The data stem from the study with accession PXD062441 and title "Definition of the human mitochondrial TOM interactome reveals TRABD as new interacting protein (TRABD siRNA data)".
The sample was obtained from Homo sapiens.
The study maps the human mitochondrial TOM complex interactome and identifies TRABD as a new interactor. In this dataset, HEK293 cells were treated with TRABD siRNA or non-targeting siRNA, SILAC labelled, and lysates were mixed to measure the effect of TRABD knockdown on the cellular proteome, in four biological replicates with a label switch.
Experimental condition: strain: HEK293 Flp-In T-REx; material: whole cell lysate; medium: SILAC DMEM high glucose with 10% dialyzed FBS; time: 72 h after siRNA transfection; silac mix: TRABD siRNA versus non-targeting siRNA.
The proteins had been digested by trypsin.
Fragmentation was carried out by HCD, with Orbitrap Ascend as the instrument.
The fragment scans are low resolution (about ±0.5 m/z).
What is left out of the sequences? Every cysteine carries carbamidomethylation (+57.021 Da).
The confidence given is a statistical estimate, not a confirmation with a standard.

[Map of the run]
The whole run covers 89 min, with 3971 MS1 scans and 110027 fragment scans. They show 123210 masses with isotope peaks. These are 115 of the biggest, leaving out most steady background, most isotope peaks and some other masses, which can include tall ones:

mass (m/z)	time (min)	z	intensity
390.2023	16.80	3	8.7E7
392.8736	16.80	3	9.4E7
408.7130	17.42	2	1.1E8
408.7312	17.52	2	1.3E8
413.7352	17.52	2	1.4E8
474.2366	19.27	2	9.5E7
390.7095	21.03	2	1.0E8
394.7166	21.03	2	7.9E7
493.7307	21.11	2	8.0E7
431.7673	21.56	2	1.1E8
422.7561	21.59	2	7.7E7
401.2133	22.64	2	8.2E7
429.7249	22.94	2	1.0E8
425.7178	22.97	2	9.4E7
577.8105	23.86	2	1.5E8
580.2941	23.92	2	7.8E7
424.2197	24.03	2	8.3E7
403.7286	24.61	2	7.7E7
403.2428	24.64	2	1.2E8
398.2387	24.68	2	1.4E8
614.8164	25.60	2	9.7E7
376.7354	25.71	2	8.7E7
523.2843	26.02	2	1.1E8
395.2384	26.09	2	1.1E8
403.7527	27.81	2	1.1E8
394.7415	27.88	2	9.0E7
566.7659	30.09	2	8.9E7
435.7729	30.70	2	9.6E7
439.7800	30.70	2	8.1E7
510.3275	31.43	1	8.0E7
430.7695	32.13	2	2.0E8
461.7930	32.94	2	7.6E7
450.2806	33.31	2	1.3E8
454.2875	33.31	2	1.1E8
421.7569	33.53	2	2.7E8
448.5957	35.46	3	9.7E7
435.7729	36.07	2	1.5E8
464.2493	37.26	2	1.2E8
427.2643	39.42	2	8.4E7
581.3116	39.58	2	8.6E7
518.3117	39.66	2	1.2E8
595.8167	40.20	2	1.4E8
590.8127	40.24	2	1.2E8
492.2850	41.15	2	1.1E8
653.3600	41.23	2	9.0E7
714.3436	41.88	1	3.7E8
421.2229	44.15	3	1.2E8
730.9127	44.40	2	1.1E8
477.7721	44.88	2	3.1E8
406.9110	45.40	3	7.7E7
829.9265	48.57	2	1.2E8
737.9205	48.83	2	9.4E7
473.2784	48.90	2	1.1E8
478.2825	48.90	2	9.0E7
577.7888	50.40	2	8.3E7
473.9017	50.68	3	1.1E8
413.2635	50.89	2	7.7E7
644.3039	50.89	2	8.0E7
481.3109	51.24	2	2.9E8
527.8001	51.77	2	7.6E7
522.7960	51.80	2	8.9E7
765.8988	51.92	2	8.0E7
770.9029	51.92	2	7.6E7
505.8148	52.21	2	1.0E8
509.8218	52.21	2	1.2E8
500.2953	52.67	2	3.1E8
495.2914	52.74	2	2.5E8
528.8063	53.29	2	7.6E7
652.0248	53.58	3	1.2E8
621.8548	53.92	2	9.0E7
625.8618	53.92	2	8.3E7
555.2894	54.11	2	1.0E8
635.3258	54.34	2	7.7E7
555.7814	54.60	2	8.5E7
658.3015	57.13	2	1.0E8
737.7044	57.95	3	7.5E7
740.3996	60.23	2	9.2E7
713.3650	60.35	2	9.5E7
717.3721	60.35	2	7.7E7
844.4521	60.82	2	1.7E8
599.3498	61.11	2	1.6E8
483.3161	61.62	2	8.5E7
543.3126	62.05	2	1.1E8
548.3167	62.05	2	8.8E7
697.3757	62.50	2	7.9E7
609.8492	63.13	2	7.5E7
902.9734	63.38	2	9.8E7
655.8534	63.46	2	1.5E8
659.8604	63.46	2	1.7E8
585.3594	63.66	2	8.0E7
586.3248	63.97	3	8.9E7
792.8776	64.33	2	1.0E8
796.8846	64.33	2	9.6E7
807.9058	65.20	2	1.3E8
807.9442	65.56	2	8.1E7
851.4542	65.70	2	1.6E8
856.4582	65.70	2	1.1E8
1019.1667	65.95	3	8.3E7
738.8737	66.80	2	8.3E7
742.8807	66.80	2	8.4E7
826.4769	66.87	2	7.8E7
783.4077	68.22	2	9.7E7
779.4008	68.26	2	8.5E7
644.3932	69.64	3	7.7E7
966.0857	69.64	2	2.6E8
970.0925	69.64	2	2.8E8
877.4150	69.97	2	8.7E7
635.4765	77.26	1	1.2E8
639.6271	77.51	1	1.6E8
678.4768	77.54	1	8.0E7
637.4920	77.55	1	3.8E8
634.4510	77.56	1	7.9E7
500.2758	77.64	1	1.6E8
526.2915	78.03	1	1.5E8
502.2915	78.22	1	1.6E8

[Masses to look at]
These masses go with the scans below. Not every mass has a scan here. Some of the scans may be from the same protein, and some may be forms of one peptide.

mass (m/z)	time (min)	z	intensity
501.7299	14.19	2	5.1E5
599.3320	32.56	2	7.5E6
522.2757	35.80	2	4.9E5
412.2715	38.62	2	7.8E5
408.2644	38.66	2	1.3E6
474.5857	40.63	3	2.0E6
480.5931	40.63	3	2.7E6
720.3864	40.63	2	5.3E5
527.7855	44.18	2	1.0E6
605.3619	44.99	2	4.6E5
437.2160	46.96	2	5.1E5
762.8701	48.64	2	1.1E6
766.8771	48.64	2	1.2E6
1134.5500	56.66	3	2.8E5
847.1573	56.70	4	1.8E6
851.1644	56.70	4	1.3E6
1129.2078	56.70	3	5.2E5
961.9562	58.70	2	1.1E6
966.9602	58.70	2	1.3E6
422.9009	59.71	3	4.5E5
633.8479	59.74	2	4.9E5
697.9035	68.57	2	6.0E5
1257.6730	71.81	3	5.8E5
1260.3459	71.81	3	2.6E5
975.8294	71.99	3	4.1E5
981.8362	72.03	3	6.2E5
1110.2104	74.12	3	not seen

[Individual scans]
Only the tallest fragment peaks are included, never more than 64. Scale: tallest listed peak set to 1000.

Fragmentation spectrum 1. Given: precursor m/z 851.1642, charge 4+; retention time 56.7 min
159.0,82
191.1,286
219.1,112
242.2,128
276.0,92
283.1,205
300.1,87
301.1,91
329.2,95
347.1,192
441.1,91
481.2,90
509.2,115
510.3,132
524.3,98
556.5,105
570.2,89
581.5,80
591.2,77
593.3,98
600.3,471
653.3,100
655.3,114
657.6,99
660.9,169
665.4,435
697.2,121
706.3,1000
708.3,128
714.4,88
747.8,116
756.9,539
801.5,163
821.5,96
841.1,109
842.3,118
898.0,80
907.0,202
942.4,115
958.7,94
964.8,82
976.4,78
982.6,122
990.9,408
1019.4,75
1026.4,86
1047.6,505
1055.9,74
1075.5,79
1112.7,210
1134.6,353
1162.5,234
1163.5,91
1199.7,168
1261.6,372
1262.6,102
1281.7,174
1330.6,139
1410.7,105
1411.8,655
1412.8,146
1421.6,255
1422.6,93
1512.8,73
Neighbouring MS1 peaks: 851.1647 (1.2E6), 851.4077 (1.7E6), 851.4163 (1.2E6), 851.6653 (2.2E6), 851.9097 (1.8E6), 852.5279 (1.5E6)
Ions assigned: 242.2 y2; 481.2 y5; 665.4 y7; 801.5 y8; 1112.7 y11; 1199.7 y12; 600.3 y12 2+; 1411.8 y14; 706.3 y14 2+; 1512.8 y15; 756.9 y15 2+; 907.0 y17 2+; 942.4 y18 2+; 990.9 y19 2+; 714.4 y20 3+; 1019.4 y28 3+; 219.1 b2; 347.1 b3; 510.3 b4; 976.4 b8; 1162.5 b10; 1261.6 b11; 1421.6 b12; 841.1 y16-H2O 2+; 898.0 y17-H2O 2+; 1055.9 y29-H2O 3+; 329.2 b3-H2O; 591.2 b5-H2O; 821.5 b7-H2O; 191.1 a2; 1134.6 a10; 159.0 imm(W); 1163.5 b10 isotope; 1262.6 b11 isotope; 1412.8 y14 isotope; 1422.6 b12 isotope
Interpretation: AFQYVETHGEVCPANWTPDSPTIK(+8.01)PSPAASK(+8.01)
Estimated probability: 99%
Protein: Thioredoxin-dependent peroxide reductase, mitochondrial (PRDX3, P30048)

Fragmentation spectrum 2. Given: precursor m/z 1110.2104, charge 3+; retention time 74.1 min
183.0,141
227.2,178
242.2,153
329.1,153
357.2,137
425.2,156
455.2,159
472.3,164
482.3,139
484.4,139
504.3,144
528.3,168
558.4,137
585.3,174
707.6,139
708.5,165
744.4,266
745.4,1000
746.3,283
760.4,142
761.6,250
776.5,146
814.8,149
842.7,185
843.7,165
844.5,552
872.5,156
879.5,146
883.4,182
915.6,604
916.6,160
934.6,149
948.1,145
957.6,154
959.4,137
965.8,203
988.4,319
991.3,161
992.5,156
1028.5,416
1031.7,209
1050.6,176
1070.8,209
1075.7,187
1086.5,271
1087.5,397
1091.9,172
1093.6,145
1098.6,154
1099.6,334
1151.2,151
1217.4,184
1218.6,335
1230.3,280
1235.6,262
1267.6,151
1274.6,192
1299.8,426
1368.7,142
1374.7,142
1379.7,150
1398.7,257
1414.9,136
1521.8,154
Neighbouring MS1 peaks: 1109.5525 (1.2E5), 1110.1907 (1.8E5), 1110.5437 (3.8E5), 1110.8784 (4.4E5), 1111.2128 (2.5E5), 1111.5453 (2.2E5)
Ions assigned: 329.1 y3; 745.4 y7; 844.5 y8; 915.6 y9; 1028.5 y10; 1099.6 y11; 1299.8 y13; 1398.7 y14; 934.6 y18 2+; 482.3 b4; 760.4 b6; 988.4 b8; 1235.6 b10; 1151.2 b20 2+; 872.5 b7-NH3; 1218.6 b10-NH3; 746.3 y7 isotope; 916.6 y9 isotope
Interpretation: SLR(+10.01)DDYEVSCPELDQLVEAALAVPGVYGSR(+10.01)
Estimated probability: 90%
Protein: Galactokinase (GALK1, P51570)

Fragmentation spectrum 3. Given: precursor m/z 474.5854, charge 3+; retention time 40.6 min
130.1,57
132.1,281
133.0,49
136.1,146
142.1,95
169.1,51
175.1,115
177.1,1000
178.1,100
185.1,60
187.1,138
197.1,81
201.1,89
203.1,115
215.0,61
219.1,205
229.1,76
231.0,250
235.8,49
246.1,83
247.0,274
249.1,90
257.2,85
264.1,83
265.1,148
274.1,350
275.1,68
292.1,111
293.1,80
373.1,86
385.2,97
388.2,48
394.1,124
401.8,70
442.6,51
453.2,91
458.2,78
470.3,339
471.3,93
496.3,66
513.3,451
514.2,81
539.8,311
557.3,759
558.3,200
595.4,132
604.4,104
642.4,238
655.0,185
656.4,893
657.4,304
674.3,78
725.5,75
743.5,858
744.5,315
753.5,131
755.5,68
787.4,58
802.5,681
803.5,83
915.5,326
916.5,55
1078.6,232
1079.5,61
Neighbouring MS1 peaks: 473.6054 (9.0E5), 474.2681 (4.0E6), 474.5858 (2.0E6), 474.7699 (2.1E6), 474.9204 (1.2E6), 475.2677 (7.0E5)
Ions assigned: 513.3 y4; 257.2 y4 2+; 642.4 y5; 802.5 y6; 401.8 y6 2+; 915.5 y7; 458.2 y7 2+; 1078.6 y8; 539.8 y8 2+; 604.4 y9 2+; 655.0 y10 2+; 130.1 y1-NH3; 496.3 y4-NH3; 595.4 y9-H2O 2+; 197.1 b2-H2O; 187.1 a2; 136.1 imm(Y); 514.2 y4 isotope; 803.5 y6 isotope; 916.5 y7 isotope; 1079.5 y8 isotope
Interpretation: ITEYLCEPLRK
Estimated probability: 99%
Protein: AP-1 complex subunit beta-1 (AP1B1, Q10567) (or a close relative)

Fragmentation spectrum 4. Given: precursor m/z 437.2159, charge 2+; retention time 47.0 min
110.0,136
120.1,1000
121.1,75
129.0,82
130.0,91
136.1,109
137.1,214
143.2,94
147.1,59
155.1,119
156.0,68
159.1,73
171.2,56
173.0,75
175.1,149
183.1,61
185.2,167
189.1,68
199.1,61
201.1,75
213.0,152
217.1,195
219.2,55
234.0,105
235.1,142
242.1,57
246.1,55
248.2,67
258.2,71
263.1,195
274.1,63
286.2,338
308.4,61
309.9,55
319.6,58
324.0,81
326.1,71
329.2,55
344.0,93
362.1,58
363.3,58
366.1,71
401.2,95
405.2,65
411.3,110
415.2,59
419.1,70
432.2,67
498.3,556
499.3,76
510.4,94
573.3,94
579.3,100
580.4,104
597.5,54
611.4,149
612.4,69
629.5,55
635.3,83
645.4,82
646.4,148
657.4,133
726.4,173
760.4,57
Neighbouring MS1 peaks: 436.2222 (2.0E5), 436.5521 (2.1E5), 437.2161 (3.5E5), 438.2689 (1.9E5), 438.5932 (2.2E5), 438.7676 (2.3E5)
Ions assigned: 155.1 y1; 286.2 y2; 401.2 y3; 498.3 y4; 611.4 y5; 726.4 y6; 263.1 b2; 137.1 y1-H2O; 235.1 a2; 499.3 y4 isotope; 612.4 y5 isotope
Interpretation: FDLPDMK(+8.01)
Estimated probability: 99%
Protein: Interferon-induced, double-stranded RNA-activated protein kinase (EIF2AK2, P19525)

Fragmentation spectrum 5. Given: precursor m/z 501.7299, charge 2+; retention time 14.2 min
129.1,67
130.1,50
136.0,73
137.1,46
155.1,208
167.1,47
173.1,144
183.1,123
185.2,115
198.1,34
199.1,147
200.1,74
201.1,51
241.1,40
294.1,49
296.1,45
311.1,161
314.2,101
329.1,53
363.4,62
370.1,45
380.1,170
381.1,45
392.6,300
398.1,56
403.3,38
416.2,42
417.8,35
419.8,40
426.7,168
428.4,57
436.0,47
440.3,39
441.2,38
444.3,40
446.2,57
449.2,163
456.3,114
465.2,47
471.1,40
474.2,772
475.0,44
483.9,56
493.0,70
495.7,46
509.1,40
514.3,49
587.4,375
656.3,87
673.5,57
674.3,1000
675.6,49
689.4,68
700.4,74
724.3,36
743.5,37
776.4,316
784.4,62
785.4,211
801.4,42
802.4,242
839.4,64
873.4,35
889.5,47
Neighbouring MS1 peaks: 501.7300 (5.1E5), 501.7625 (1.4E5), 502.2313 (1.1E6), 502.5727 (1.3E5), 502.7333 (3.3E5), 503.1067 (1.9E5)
Ions assigned: 185.2 y1; 314.2 y2; 474.2 y3; 587.4 y4; 674.3 y5; 802.4 y6; 873.4 y7; 201.1 b2; 329.1 b3; 416.2 b4; 689.4 b6; 456.3 y3-H2O; 656.3 y5-H2O; 784.4 y6-H2O; 785.4 y6-NH3; 183.1 b2-H2O; 311.1 b3-H2O; 398.1 b4-H2O; 801.4 b7-NH3; 173.1 a2; 475.0 y3 isotope
Interpretation: EAQSICER(+10.01)
Estimated probability: 99%
Protein: AP-1 complex subunit beta-1 (AP1B1, Q10567) (or a close relative)

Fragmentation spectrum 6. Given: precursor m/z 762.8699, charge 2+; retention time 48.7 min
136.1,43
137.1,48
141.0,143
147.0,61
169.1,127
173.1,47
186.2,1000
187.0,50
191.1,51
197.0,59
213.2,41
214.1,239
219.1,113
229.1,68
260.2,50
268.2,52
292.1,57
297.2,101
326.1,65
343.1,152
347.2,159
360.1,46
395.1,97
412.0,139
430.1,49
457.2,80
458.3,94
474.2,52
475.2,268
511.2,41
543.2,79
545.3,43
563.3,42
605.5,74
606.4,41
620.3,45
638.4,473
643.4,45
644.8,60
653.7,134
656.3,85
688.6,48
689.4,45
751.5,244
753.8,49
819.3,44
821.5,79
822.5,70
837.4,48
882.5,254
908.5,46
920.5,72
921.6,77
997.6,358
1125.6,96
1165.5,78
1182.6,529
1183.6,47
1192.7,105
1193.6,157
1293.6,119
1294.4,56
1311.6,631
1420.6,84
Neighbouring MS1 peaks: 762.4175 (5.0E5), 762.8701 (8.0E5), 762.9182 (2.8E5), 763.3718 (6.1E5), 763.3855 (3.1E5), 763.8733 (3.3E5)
Ions assigned: 147.0 y1; 260.2 y2; 347.2 y3; 475.2 y4; 638.4 y5; 751.5 y6; 882.5 y7; 997.6 y8; 1125.6 y9; 563.3 y9 2+; 1182.6 y10; 1311.6 y11; 656.3 y11 2+; 214.1 b2; 343.1 b3; 643.4 b6; 457.2 y4-H2O; 458.3 y4-NH3; 620.3 y5-H2O; 1165.5 y10-NH3; 1293.6 y11-H2O; 197.0 b2-NH3; 326.1 b3-NH3; 511.2 b5-NH3; 186.2 a2; 753.8 precursor-H2O 2+; 136.1 imm(Y); 1183.6 y10 isotope; 1294.4 y11-H2O isotope
Interpretation: NVEGQDMLYQSLK
Estimated probability: 99%
Protein: AP-1 complex subunit beta-1 (AP1B1, Q10567) (or a close relative)

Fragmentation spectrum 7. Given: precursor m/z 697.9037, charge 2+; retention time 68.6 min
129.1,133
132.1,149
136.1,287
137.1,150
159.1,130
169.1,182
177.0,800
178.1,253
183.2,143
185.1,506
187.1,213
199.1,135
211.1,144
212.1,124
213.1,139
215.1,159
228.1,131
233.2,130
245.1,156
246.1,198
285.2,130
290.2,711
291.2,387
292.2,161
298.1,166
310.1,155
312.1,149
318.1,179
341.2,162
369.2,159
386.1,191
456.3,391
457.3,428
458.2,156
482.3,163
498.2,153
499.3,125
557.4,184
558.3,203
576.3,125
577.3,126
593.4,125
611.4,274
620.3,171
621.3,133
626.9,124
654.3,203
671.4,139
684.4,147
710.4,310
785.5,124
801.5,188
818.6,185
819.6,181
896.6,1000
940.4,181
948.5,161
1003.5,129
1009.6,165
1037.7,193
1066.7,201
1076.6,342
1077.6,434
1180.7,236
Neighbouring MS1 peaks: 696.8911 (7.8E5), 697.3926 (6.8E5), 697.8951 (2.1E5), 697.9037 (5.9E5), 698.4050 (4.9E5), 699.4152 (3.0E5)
Ions assigned: 185.1 y1; 298.1 y2; 498.2 y4; 611.4 y5; 710.4 y6; 896.6 y7; 1009.6 y8; 1066.7 y9; 1180.7 y10; 215.1 b2; 386.1 b4; 499.3 b5; 312.1 b3-NH3; 369.2 b4-NH3; 482.3 b5-NH3; 187.1 a2; 159.1 imm(W)
Interpretation: LTNGIWVLAELR(+10.01)
Estimated probability: 99%
Protein: AP-1 complex subunit beta-1 (AP1B1, Q10567)

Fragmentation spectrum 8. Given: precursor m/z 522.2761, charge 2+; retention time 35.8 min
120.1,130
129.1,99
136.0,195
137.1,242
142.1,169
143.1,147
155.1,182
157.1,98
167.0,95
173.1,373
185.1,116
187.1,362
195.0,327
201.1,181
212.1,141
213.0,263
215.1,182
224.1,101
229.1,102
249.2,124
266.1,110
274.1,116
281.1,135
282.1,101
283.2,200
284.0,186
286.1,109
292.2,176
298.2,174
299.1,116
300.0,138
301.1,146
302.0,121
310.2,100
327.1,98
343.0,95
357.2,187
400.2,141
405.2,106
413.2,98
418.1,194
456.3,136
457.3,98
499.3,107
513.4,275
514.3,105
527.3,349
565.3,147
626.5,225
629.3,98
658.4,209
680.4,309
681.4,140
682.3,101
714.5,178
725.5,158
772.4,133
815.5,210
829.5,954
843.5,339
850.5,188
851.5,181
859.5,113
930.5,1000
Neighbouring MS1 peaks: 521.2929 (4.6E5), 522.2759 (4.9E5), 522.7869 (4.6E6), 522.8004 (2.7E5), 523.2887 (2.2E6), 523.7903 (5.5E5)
Ions assigned: 155.1 y1; 286.1 y2; 357.2 y3; 527.3 y5; 658.4 y6; 772.4 y7; 829.5 y8; 930.5 y9; 215.1 b2; 137.1 y1-H2O; 499.3 b5-H2O; 187.1 a2; 513.4 precursor-H2O 2+
Interpretation: ITGNMGLAMK(+8.01)
Estimated probability: 99%
Protein: Sterol carrier protein 2 (SCP2, P22307)

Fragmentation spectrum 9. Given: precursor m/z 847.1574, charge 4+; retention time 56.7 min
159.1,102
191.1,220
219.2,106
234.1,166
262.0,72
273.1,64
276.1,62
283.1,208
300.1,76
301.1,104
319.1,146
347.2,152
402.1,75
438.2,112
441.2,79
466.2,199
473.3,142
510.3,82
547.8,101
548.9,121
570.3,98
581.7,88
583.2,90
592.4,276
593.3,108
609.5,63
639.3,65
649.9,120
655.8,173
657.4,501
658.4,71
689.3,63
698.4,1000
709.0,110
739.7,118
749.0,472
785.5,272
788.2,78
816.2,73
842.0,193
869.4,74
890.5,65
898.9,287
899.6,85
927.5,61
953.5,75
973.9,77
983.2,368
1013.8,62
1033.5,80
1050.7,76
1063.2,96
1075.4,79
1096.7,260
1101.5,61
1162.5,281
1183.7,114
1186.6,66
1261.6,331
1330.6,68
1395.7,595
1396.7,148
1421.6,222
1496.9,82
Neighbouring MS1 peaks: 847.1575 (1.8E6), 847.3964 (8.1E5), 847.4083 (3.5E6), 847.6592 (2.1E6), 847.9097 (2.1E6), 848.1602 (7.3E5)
Relative to scan 1, this peptide measures about 16.03 Da lighter. Shared peaks include that scan's b2, b3, b4, b10, b11 and b12. Moved by the same mass, divided by the ion's charge: scan 1's y8 to 785.5, y11 to 1096.7, y12 to 1183.7, y14 to 1395.7, y14 2+ to 698.4.
Ions assigned: 234.1 y2; 473.3 y5; 657.4 y7; 785.5 y8; 1096.7 y11; 548.9 y11 2+; 1183.7 y12; 1395.7 y14; 698.4 y14 2+; 749.0 y15 2+; 842.0 y16 2+; 898.9 y17 2+; 983.2 y19 2+; 655.8 y19 3+; 1063.2 y20 2+; 709.0 y20 3+; 1013.8 y28 3+; 219.2 b2; 347.2 b3; 510.3 b4; 609.5 b5; 1033.5 b9; 1162.5 b10; 581.7 b10 2+; 1261.6 b11; 1421.6 b12; 639.3 y7-H2O; 973.9 y19-H2O 2+; 191.1 a2; 319.1 a3; 649.9 y13 2+ or y19-H2O 3+; 1496.9 y15 or b27-H2O 2+; 159.1 imm(W); 658.4 y7 isotope; 1396.7 y14 isotope
Interpretation: AFQYVETHGEVCPANWTPDSPTIKPSPAASK
Estimated probability: 99%
Protein: Thioredoxin-dependent peroxide reductase, mitochondrial (PRDX3, P30048)

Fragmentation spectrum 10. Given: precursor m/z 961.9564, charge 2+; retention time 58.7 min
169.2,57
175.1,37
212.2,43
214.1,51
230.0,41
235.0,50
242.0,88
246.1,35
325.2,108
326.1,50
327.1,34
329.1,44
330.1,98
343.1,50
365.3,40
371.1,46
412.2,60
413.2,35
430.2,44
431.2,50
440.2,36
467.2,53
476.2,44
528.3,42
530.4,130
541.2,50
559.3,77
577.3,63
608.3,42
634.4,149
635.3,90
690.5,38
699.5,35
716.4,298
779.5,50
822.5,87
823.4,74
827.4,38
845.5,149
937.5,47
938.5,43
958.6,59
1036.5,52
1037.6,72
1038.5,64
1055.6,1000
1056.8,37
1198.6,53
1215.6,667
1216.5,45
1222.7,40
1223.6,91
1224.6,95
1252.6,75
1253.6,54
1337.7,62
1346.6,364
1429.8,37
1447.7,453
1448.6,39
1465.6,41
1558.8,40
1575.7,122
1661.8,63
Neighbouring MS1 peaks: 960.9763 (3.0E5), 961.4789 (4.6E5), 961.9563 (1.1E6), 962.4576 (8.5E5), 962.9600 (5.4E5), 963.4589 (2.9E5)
Ions assigned: 175.1 y1; 246.1 y2; 530.4 y5; 716.4 y7; 845.5 y8; 958.6 y9; 1055.6 y10; 528.3 y10 2+; 1215.6 y11; 608.3 y11 2+; 1346.6 y12; 1447.7 y13; 1575.7 y14; 235.0 b2; 476.2 b4; 577.3 b5; 827.4 y8-H2O; 1037.6 y10-H2O; 1198.6 y11-NH3; 1429.8 y13-H2O; 330.1 b3-H2O; 559.3 b5-H2O; 690.5 b6-H2O; 937.5 a8; 1056.8 y10 isotope; 1216.5 y11 isotope; 1448.6 y13 isotope
Interpretation: FSIQTMCPIEGEGNIAR
Estimated probability: 99%
Protein: Aminoacyl tRNA synthase complex-interacting multifunctional protein 2 (AIMP2, Q13155)

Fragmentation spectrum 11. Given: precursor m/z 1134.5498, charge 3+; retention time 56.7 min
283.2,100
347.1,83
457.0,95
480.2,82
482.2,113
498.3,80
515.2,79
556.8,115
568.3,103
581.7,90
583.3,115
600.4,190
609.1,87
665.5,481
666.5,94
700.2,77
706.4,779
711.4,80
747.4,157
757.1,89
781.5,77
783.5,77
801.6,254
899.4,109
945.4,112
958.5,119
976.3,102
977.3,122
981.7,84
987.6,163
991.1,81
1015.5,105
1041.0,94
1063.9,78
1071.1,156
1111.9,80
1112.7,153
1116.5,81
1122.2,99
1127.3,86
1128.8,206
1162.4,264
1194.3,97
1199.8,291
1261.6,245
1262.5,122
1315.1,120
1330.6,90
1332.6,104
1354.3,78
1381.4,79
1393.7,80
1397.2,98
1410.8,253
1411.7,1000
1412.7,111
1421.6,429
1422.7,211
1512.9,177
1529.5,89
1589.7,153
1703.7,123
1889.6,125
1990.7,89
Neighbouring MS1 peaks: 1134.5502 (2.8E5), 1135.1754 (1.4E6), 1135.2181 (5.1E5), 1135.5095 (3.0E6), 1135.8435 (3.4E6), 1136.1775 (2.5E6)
Same neutral mass as scan 1, at another charge and at about the same time. Shared peaks include that scan's y11, y12, y12 2+, y14, y14 2+, y15, y15 2+ and y19 2+.
Ions assigned: 568.3 y6; 665.5 y7; 801.6 y8; 1015.5 y10; 1112.7 y11; 556.8 y11 2+; 1199.8 y12; 600.4 y12 2+; 1411.7 y14; 706.4 y14 2+; 1512.9 y15; 757.1 y15 2+; 991.1 y19 2+; 1071.1 y20 2+; 1332.6 y25 2+; 1397.2 y26 2+; 347.1 b3; 609.1 b5; 976.3 b8; 1162.4 b10; 581.7 b10 2+; 1261.6 b11; 1421.6 b12; 711.4 b12 2+; 1589.7 b14; 1703.7 b15; 1889.6 b16; 945.4 b16 2+; 1990.7 b17; 1194.3 b21 2+; 783.5 y8-H2O; 958.5 b8-H2O; 482.2 a4; 1128.8 precursor-H2O 3+; 666.5 y7 isotope; 1262.5 b11 isotope; 1412.7 y14 isotope; 1422.7 b12 isotope
Interpretation: AFQYVETHGEVCPANWTPDSPTIK(+8.01)PSPAASK(+8.01)
Estimated probability: 99%
Protein: Thioredoxin-dependent peroxide reductase, mitochondrial (PRDX3, P30048)

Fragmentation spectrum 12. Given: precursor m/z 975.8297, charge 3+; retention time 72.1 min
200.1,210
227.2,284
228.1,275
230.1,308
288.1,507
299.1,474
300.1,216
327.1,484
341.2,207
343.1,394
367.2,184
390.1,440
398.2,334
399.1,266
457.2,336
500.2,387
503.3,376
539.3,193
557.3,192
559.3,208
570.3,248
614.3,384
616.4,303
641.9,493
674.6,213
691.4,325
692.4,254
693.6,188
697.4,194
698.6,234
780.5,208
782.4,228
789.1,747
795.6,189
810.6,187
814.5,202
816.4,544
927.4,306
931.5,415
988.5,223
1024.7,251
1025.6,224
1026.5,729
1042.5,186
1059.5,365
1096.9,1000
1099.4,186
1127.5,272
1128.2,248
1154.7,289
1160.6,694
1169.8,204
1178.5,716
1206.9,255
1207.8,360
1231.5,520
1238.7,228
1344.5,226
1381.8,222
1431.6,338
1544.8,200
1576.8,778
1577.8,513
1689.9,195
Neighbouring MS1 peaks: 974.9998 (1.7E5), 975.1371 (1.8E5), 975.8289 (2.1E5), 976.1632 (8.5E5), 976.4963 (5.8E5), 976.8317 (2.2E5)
Ions assigned: 288.1 y2; 500.2 y4; 614.3 y5; 816.4 y7; 931.5 y8; 1059.5 y9; 1160.6 y10; 1231.5 y11; 616.4 y11 2+; 1344.5 y12; 1431.6 y13; 1544.8 y14; 327.1 b3; 557.3 b5; 343.1 b6 2+; 927.4 b8; 1026.5 b9; 1154.7 b10; 641.9 b11 2+; 1381.8 b12; 691.4 b12 2+; 1099.4 b20 2+; 539.3 b5-H2O; 782.4 b14-H2O 2+; 299.1 a3
Interpretation: KPTETQELVQQVLSLATQDSDNPDLR
Estimated probability: 99%
Protein: AP-1 complex subunit beta-1 (AP1B1, Q10567)

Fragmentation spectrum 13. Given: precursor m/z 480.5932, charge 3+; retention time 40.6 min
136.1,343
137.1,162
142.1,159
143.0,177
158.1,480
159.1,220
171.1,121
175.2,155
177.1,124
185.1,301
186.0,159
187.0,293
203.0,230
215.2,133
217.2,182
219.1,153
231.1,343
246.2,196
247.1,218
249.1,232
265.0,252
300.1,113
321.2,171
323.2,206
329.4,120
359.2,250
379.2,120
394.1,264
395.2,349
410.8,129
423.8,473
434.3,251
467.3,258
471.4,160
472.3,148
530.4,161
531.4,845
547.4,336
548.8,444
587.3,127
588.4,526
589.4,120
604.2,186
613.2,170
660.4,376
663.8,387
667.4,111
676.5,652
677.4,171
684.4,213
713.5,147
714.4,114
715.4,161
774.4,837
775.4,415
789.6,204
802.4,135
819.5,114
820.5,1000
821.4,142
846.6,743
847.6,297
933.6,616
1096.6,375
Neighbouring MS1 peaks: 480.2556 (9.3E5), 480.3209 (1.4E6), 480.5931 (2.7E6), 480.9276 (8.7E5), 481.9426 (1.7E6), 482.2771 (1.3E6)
Relative to scan 3, this peptide measures about 18.02 Da heavier. Moved by the same mass, divided by the ion's charge: scan 3's y4 to 531.4, y5 to 660.4, y6 to 820.5, y6 2+ to 410.8, y7 to 933.6.
Ions assigned: 321.2 y2; 434.3 y3; 531.4 y4; 660.4 y5; 820.5 y6; 410.8 y6 2+; 933.6 y7; 467.3 y7 2+; 1096.6 y8; 548.8 y8 2+; 613.2 y9 2+; 663.8 y10 2+; 215.2 b2; 802.4 y6-H2O; 136.1 imm(Y); 821.4 y6 isotope
Interpretation: ITEYLCEPLR(+10.01)K(+8.01)
Estimated probability: 99%
Protein: AP-1 complex subunit beta-1 (AP1B1, Q10567) (or a close relative)

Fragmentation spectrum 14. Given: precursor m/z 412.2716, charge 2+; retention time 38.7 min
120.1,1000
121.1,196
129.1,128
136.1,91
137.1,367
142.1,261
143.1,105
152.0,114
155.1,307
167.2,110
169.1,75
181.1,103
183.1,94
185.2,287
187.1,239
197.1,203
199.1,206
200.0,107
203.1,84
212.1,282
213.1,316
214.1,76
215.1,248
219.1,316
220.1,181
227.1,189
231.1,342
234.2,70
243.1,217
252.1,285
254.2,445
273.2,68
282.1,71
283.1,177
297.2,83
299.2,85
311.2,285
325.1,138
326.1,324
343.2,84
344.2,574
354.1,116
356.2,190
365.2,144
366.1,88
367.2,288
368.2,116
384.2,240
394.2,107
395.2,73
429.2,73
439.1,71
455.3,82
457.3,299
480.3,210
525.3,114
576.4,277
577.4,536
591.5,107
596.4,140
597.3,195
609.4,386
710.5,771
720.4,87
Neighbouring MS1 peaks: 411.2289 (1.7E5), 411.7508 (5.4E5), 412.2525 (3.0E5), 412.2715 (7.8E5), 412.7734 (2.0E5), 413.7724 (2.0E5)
Ions assigned: 155.1 y1; 254.2 y2; 367.2 y3; 480.3 y4; 609.4 y5; 710.5 y6; 215.1 b2; 344.2 b3; 457.3 b4; 137.1 y1-H2O; 197.1 b2-H2O; 326.1 b3-H2O; 439.1 b4-H2O; 187.1 a2; 429.2 a4
Interpretation: LTELLVK(+8.01)
Estimated probability: 99%
Protein: Sphingosine-1-phosphate lyase 1 (SGPL1, O95470)

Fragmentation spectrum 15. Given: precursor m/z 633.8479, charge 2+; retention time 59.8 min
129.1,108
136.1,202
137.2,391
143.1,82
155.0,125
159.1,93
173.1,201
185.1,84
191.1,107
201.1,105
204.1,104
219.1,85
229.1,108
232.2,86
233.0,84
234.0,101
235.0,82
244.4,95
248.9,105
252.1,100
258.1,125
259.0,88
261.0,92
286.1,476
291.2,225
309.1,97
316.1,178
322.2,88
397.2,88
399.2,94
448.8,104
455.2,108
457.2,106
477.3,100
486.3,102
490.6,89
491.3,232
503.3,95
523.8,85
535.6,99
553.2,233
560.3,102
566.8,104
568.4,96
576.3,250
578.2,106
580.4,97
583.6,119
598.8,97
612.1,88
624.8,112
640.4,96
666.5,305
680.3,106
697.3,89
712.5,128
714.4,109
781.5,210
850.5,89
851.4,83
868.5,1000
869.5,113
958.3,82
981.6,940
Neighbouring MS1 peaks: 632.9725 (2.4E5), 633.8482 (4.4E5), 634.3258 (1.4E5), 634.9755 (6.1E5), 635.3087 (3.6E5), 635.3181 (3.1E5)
Ions assigned: 291.2 y2; 553.2 y4; 666.5 y5; 781.5 y6; 868.5 y7; 981.6 y8; 173.1 b2; 286.1 b3; 399.2 b4; 486.3 b5; 714.4 b7; 137.2 y1-H2O; 850.5 y7-H2O; 258.1 a3; 155.0 y1 or b2-H2O; 624.8 precursor-H2O 2+; 869.5 y7 isotope
Interpretation: DGIISDIFDK(+8.01)K(+8.01)
Estimated probability: 99%
Protein: Interferon-induced, double-stranded RNA-activated protein kinase (EIF2AK2, P19525)

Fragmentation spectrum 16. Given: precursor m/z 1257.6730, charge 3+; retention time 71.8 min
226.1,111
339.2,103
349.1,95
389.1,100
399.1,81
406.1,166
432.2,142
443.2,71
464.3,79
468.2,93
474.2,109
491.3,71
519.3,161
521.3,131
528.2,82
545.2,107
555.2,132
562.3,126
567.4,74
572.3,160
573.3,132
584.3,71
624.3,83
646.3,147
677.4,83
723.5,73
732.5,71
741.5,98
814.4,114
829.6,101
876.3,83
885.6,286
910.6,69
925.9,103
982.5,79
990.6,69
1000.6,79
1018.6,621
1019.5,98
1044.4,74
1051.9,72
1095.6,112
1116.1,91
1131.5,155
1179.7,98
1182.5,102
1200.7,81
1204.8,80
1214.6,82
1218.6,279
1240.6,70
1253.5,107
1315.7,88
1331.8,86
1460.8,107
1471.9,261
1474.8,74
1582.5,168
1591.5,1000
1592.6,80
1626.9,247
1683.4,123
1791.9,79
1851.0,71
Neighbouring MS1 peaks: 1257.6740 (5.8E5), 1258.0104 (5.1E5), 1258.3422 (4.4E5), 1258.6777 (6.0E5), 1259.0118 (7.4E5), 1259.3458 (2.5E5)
Ions assigned: 464.3 y4; 521.3 y5; 1018.6 y10; 1218.6 y12; 1331.8 y13; 1460.8 y14; 1044.4 y20 2+; 1253.5 y24 2+; 1471.9 y28 2+; 1591.5 y31 2+; 1626.9 y32 2+; 1683.4 y33 2+; 349.1 b3; 406.1 b4; 519.3 b5; 584.3 b12 2+; 1474.8 b15; 1200.7 y12-H2O; 1582.5 y31-H2O 2+; 389.1 b4-NH3; 572.3 b6-H2O; 1851.0 b19-H2O; 925.9 b19-H2O 2+; 491.3 a5; 562.3 a6; 1019.5 y10 isotope
Interpretation: NSFGLAPAAPLQVHAPLSPNQTVEISLPLSTVGSVMK
Estimated probability: 90%
Protein: AP-1 complex subunit beta-1 (AP1B1, Q10567)

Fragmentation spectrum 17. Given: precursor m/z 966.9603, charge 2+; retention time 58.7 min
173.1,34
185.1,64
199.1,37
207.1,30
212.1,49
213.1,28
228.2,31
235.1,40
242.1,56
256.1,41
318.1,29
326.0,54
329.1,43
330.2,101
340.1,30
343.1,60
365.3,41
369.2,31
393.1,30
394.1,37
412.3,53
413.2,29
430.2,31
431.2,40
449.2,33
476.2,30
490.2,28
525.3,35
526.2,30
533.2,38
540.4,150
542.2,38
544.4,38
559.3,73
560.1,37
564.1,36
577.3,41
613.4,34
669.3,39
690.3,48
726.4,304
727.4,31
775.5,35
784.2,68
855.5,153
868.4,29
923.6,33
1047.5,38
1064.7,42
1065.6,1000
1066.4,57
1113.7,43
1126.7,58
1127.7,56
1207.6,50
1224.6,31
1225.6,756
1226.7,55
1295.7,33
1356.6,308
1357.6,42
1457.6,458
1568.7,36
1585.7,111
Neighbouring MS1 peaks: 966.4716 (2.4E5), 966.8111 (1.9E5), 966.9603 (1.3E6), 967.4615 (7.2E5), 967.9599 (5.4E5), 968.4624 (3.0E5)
Relative to scan 10, the neutral mass is about 10.01 Da heavier. The peaks in common include scan 10's b2, b4 and b5. Moved by the same mass: scan 10's y1 to 185.1, y2 to 256.1, y5 to 540.4, y7 to 726.4, y8 to 855.5.
Ions assigned: 185.1 y1; 256.1 y2; 369.2 y3; 540.4 y5; 669.3 y6; 726.4 y7; 855.5 y8; 1065.6 y10; 1225.6 y11; 613.4 y11 2+; 1356.6 y12; 1457.6 y13; 1585.7 y14; 235.1 b2; 476.2 b4; 577.3 b5; 868.4 b7; 1047.5 y10-H2O; 1568.7 y14-NH3; 330.2 b3-H2O; 559.3 b5-H2O; 690.3 b6-H2O; 207.1 a2; 560.1 b5-H2O isotope; 727.4 y7 isotope; 1226.7 y11 isotope; 1357.6 y12 isotope
Interpretation: FSIQTMCPIEGEGNIAR(+10.01)
Estimated probability: 99%
Protein: Aminoacyl tRNA synthase complex-interacting multifunctional protein 2 (AIMP2, Q13155)

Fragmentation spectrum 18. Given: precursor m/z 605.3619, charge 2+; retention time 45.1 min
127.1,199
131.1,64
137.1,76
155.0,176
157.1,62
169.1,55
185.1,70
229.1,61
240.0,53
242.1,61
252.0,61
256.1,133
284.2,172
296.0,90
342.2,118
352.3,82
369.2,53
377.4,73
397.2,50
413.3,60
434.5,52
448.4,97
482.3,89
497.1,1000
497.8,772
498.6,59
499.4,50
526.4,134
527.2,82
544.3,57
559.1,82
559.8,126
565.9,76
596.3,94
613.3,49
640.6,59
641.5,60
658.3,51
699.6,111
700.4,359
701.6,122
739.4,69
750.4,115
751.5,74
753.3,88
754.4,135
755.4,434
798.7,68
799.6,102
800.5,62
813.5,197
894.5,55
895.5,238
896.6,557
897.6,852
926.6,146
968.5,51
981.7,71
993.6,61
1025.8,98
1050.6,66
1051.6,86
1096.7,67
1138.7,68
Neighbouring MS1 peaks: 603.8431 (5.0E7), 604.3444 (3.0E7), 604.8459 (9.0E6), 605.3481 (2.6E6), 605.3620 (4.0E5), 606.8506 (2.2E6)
Ions assigned: 700.4 y6; 813.5 y7; 1096.7 y10; 397.2 b4; 157.1 a2; 256.1 a3; 284.2 y2 or b3; 926.6 y8 or b9; 1025.8 y9 or b10; 596.3 precursor-H2O 2+
Interpretation: LAVLITNSNVR(+10.01)
Estimated probability: 80%
Protein: Galactokinase (GALK1, P51570), if the peptide is right

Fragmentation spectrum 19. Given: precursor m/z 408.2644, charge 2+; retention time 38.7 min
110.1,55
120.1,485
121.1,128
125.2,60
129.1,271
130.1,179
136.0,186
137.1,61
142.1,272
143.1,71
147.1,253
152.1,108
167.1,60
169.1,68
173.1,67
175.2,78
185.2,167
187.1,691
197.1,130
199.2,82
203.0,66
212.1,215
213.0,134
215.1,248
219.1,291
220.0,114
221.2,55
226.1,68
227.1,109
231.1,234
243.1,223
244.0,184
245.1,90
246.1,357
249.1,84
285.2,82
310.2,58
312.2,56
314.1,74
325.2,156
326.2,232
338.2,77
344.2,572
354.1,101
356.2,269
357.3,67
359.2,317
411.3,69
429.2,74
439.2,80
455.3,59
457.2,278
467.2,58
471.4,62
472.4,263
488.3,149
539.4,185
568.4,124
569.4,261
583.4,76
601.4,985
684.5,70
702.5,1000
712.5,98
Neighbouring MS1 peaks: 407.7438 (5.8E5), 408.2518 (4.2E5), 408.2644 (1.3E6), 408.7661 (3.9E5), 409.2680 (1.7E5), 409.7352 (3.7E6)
Compared with scan 14, this peptide measures about 8.01 Da lighter. Shared peaks include that scan's b2, b3 and b4. Moved by the same mass: scan 14's y1 to 147.1, y2 to 246.1, y3 to 359.2, y4 to 472.4, y5 to 601.4.
Ions assigned: 147.1 y1; 246.1 y2; 359.2 y3; 472.4 y4; 601.4 y5; 702.5 y6; 215.1 b2; 344.2 b3; 457.2 b4; 129.1 y1-H2O; 455.3 y4-NH3; 583.4 y5-H2O; 684.5 y6-H2O; 197.1 b2-H2O; 326.2 b3-H2O; 439.2 b4-H2O; 187.1 a2
Interpretation: LTELLVK
Estimated probability: 99%
Protein: Sphingosine-1-phosphate lyase 1 (SGPL1, O95470)

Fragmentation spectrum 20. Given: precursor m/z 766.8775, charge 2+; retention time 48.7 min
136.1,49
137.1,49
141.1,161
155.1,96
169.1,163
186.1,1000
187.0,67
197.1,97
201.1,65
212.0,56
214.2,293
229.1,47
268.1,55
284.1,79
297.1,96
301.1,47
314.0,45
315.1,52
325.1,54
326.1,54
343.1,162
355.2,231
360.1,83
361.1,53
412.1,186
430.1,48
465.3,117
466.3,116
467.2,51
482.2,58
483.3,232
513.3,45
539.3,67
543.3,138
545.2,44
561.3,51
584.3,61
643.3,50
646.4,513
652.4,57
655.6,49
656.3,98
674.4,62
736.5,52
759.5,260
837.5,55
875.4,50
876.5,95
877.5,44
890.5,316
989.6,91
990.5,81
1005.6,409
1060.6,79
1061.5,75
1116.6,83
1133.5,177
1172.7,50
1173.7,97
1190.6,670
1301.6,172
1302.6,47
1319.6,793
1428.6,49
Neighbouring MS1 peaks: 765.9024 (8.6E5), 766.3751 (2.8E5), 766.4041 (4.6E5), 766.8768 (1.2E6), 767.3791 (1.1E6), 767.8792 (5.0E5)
Compared with scan 6, the neutral mass is about 8.02 Da heavier. Shared peaks include that scan's b2, b3 and b6. Moved by the same mass: that scan's y1 to 155.1, y2 to 268.1, y3 to 355.2, y4 to 483.3, y5 to 646.4.
Ions assigned: 155.1 y1; 268.1 y2; 355.2 y3; 483.3 y4; 646.4 y5; 759.5 y6; 890.5 y7; 1005.6 y8; 1133.5 y9; 1190.6 y10; 1319.6 y11; 214.2 b2; 343.1 b3; 643.3 b6; 137.1 y1-H2O; 465.3 y4-H2O; 1116.6 y9-NH3; 1172.7 y10-H2O; 1301.6 y11-H2O; 197.1 b2-NH3; 325.1 b3-H2O; 326.1 b3-NH3; 186.1 a2; 315.1 a3; 136.1 imm(Y)
Interpretation: NVEGQDMLYQSLK(+8.01)
Estimated probability: 99%
Protein: AP-1 complex subunit beta-1 (AP1B1, Q10567) (or a close relative)

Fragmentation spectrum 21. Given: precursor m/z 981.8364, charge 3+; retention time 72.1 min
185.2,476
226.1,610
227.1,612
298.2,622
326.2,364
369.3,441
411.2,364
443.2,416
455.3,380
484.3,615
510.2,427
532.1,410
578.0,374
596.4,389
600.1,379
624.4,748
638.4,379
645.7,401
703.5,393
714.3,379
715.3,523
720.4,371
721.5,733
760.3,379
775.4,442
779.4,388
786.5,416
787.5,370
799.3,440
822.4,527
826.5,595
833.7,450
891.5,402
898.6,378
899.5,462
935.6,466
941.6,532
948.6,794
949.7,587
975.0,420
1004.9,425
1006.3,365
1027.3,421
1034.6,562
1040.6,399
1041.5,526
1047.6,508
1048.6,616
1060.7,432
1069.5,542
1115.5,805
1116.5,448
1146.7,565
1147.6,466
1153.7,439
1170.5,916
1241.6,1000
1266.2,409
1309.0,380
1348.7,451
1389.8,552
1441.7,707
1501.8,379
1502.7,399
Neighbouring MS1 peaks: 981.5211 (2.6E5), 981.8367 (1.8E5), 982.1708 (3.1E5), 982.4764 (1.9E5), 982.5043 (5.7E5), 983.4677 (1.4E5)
Ions assigned: 185.2 y1; 298.2 y2; 510.2 y4; 624.4 y5; 826.5 y7; 941.6 y8; 1069.5 y9; 1170.5 y10; 1241.6 y11; 1441.7 y13; 721.5 y13 2+; 891.5 y16 2+; 822.4 b7; 935.6 b8; 1034.6 b9; 1389.8 b12; 1266.2 b23 2+
Interpretation: K(+8.01)PTETQELVQQVLSLATQDSDNPDLR(+10.01)
Estimated probability: 99%
Protein: AP-1 complex subunit beta-1 (AP1B1, Q10567)

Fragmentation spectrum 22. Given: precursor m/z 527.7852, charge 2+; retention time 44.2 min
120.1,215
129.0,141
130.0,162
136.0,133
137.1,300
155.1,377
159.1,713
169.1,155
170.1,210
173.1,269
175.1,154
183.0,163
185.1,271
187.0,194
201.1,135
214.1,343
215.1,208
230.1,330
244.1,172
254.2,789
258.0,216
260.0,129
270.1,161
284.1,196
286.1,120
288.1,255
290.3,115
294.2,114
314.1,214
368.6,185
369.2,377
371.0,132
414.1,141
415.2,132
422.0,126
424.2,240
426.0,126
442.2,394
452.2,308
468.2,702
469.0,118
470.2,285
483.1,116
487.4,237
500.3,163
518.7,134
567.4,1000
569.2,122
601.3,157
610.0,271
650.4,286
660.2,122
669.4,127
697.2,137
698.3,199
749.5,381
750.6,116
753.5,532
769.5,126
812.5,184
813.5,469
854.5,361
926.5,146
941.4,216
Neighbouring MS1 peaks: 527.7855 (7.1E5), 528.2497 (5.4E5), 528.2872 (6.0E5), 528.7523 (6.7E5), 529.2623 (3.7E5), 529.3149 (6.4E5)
Ions assigned: 155.1 y1; 254.2 y2; 369.2 y3; 468.2 y4; 567.4 y5; 753.5 y6; 854.5 y7; 201.1 b2; 137.1 y1-H2O; 183.0 b2-H2O; 284.1 b3-H2O; 470.2 b4-H2O; 569.2 b5-H2O; 173.1 a2; 518.7 precursor-H2O 2+; 159.1 imm(W)
Interpretation: EATWVVDVK(+8.01)
Estimated probability: 99%
Protein: Sterol carrier protein 2 (SCP2, P22307)

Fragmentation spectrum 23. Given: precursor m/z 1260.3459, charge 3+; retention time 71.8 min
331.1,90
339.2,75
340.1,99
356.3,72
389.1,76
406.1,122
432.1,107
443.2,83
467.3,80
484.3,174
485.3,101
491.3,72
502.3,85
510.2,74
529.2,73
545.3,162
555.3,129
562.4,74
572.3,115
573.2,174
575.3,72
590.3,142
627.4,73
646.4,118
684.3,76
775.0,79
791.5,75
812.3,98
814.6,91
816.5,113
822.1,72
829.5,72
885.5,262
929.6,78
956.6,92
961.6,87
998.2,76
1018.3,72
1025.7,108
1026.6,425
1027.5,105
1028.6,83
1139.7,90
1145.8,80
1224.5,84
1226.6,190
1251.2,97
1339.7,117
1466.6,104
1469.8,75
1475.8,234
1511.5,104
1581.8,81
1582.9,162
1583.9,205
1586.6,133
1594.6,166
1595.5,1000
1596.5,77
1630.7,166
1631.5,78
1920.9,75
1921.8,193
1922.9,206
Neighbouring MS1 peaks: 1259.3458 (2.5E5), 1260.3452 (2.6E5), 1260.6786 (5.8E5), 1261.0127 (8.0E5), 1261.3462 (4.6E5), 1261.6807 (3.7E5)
Relative to scan 16, this peptide measures about 8.02 Da heavier. Shared peaks include that scan's b4. Moved by the same mass, divided by the ion's charge: scan 16's y5 to 529.2, y10 to 1026.6, y12 to 1226.6, y13 to 1339.7, y28 2+ to 1475.8.
Ions assigned: 529.2 y5; 816.5 y8; 929.6 y9; 1026.6 y10; 1139.7 y11; 1226.6 y12; 1339.7 y13; 1475.8 y28 2+; 1511.5 y29 2+; 1595.5 y31 2+; 406.1 b4; 590.3 b6; 829.5 b9; 1586.6 y31-H2O 2+; 331.1 b3-H2O; 389.1 b4-NH3; 502.3 b5-NH3; 572.3 b6-H2O; 573.2 b6-NH3; 812.3 b9-NH3; 491.3 a5; 562.4 a6; 1027.5 y10 isotope
Interpretation: NSFGLAPAAPLQVHAPLSPNQTVEISLPLSTVGSVMK(+8.01)
Estimated probability: 90%
Protein: AP-1 complex subunit beta-1 (AP1B1, Q10567)

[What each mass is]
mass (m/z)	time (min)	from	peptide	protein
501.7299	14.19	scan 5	EAQSICER(+10.01)	AP1B1 (or a close relative)
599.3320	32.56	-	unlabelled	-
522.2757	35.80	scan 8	ITGNMGLAMK(+8.01)	SCP2
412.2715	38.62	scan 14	LTELLVK(+8.01)	SGPL1
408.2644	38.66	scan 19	LTELLVK	SGPL1
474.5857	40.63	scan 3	ITEYLCEPLRK	AP1B1 (or a close relative)
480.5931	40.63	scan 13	ITEYLCEPLR(+10.01)K(+8.01)	AP1B1 (or a close relative)
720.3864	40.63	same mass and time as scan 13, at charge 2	ITEYLCEPLR(+10.01)K(+8.01)	AP1B1 (or a close relative)
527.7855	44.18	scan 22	EATWVVDVK(+8.01)	SCP2
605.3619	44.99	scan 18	LAVLITNSNVR(+10.01) (uncertain)	GALK1, if the peptide is right
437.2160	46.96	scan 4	FDLPDMK(+8.01)	EIF2AK2
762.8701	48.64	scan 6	NVEGQDMLYQSLK	AP1B1 (or a close relative)
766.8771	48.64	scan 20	NVEGQDMLYQSLK(+8.01)	AP1B1 (or a close relative)
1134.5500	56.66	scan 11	AFQYVETHGEVCPANWTPDSPTIK(+8.01)PSPAASK(+8.01)	PRDX3
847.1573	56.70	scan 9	AFQYVETHGEVCPANWTPDSPTIKPSPAASK	PRDX3
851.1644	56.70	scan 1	AFQYVETHGEVCPANWTPDSPTIK(+8.01)PSPAASK(+8.01)	PRDX3
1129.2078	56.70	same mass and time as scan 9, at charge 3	AFQYVETHGEVCPANWTPDSPTIKPSPAASK	PRDX3
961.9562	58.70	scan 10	FSIQTMCPIEGEGNIAR	AIMP2
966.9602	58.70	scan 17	FSIQTMCPIEGEGNIAR(+10.01)	AIMP2
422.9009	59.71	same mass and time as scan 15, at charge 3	DGIISDIFDK(+8.01)K(+8.01)	EIF2AK2
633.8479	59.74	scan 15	DGIISDIFDK(+8.01)K(+8.01)	EIF2AK2
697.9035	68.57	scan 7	LTNGIWVLAELR(+10.01)	AP1B1
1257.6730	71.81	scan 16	NSFGLAPAAPLQVHAPLSPNQTVEISLPLSTVGSVMK	AP1B1
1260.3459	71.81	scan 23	NSFGLAPAAPLQVHAPLSPNQTVEISLPLSTVGSVMK(+8.01)	AP1B1
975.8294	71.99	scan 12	KPTETQELVQQVLSLATQDSDNPDLR	AP1B1
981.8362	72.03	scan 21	K(+8.01)PTETQELVQQVLSLATQDSDNPDLR(+10.01)	AP1B1
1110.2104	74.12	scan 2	SLR(+10.01)DDYEVSCPELDQLVEAALAVPGVYGSR(+10.01)	GALK1

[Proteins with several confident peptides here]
- Scans 3, 5, 6, 7, 12, 13, 16, 20, 21 and 23: 6 peptides of AP-1 complex subunit beta-1 (AP1B1, Q10567). These scans cover residues 118-128, 236-243, 495-520, 769-805 and 889-913 of its 949 residues. 3 of the peptides could also come from a close relative.
- Scans 4 and 15: 2 peptides of Interferon-induced, double-stranded RNA-activated protein kinase (EIF2AK2, P19525). These scans cover residues 247-253 and 500-510 of its 551 residues.
- Scans 8 and 22: 2 peptides of Sterol carrier protein 2 (SCP2, P22307). These scans cover residues 471-479 and 525-534 of its 547 residues.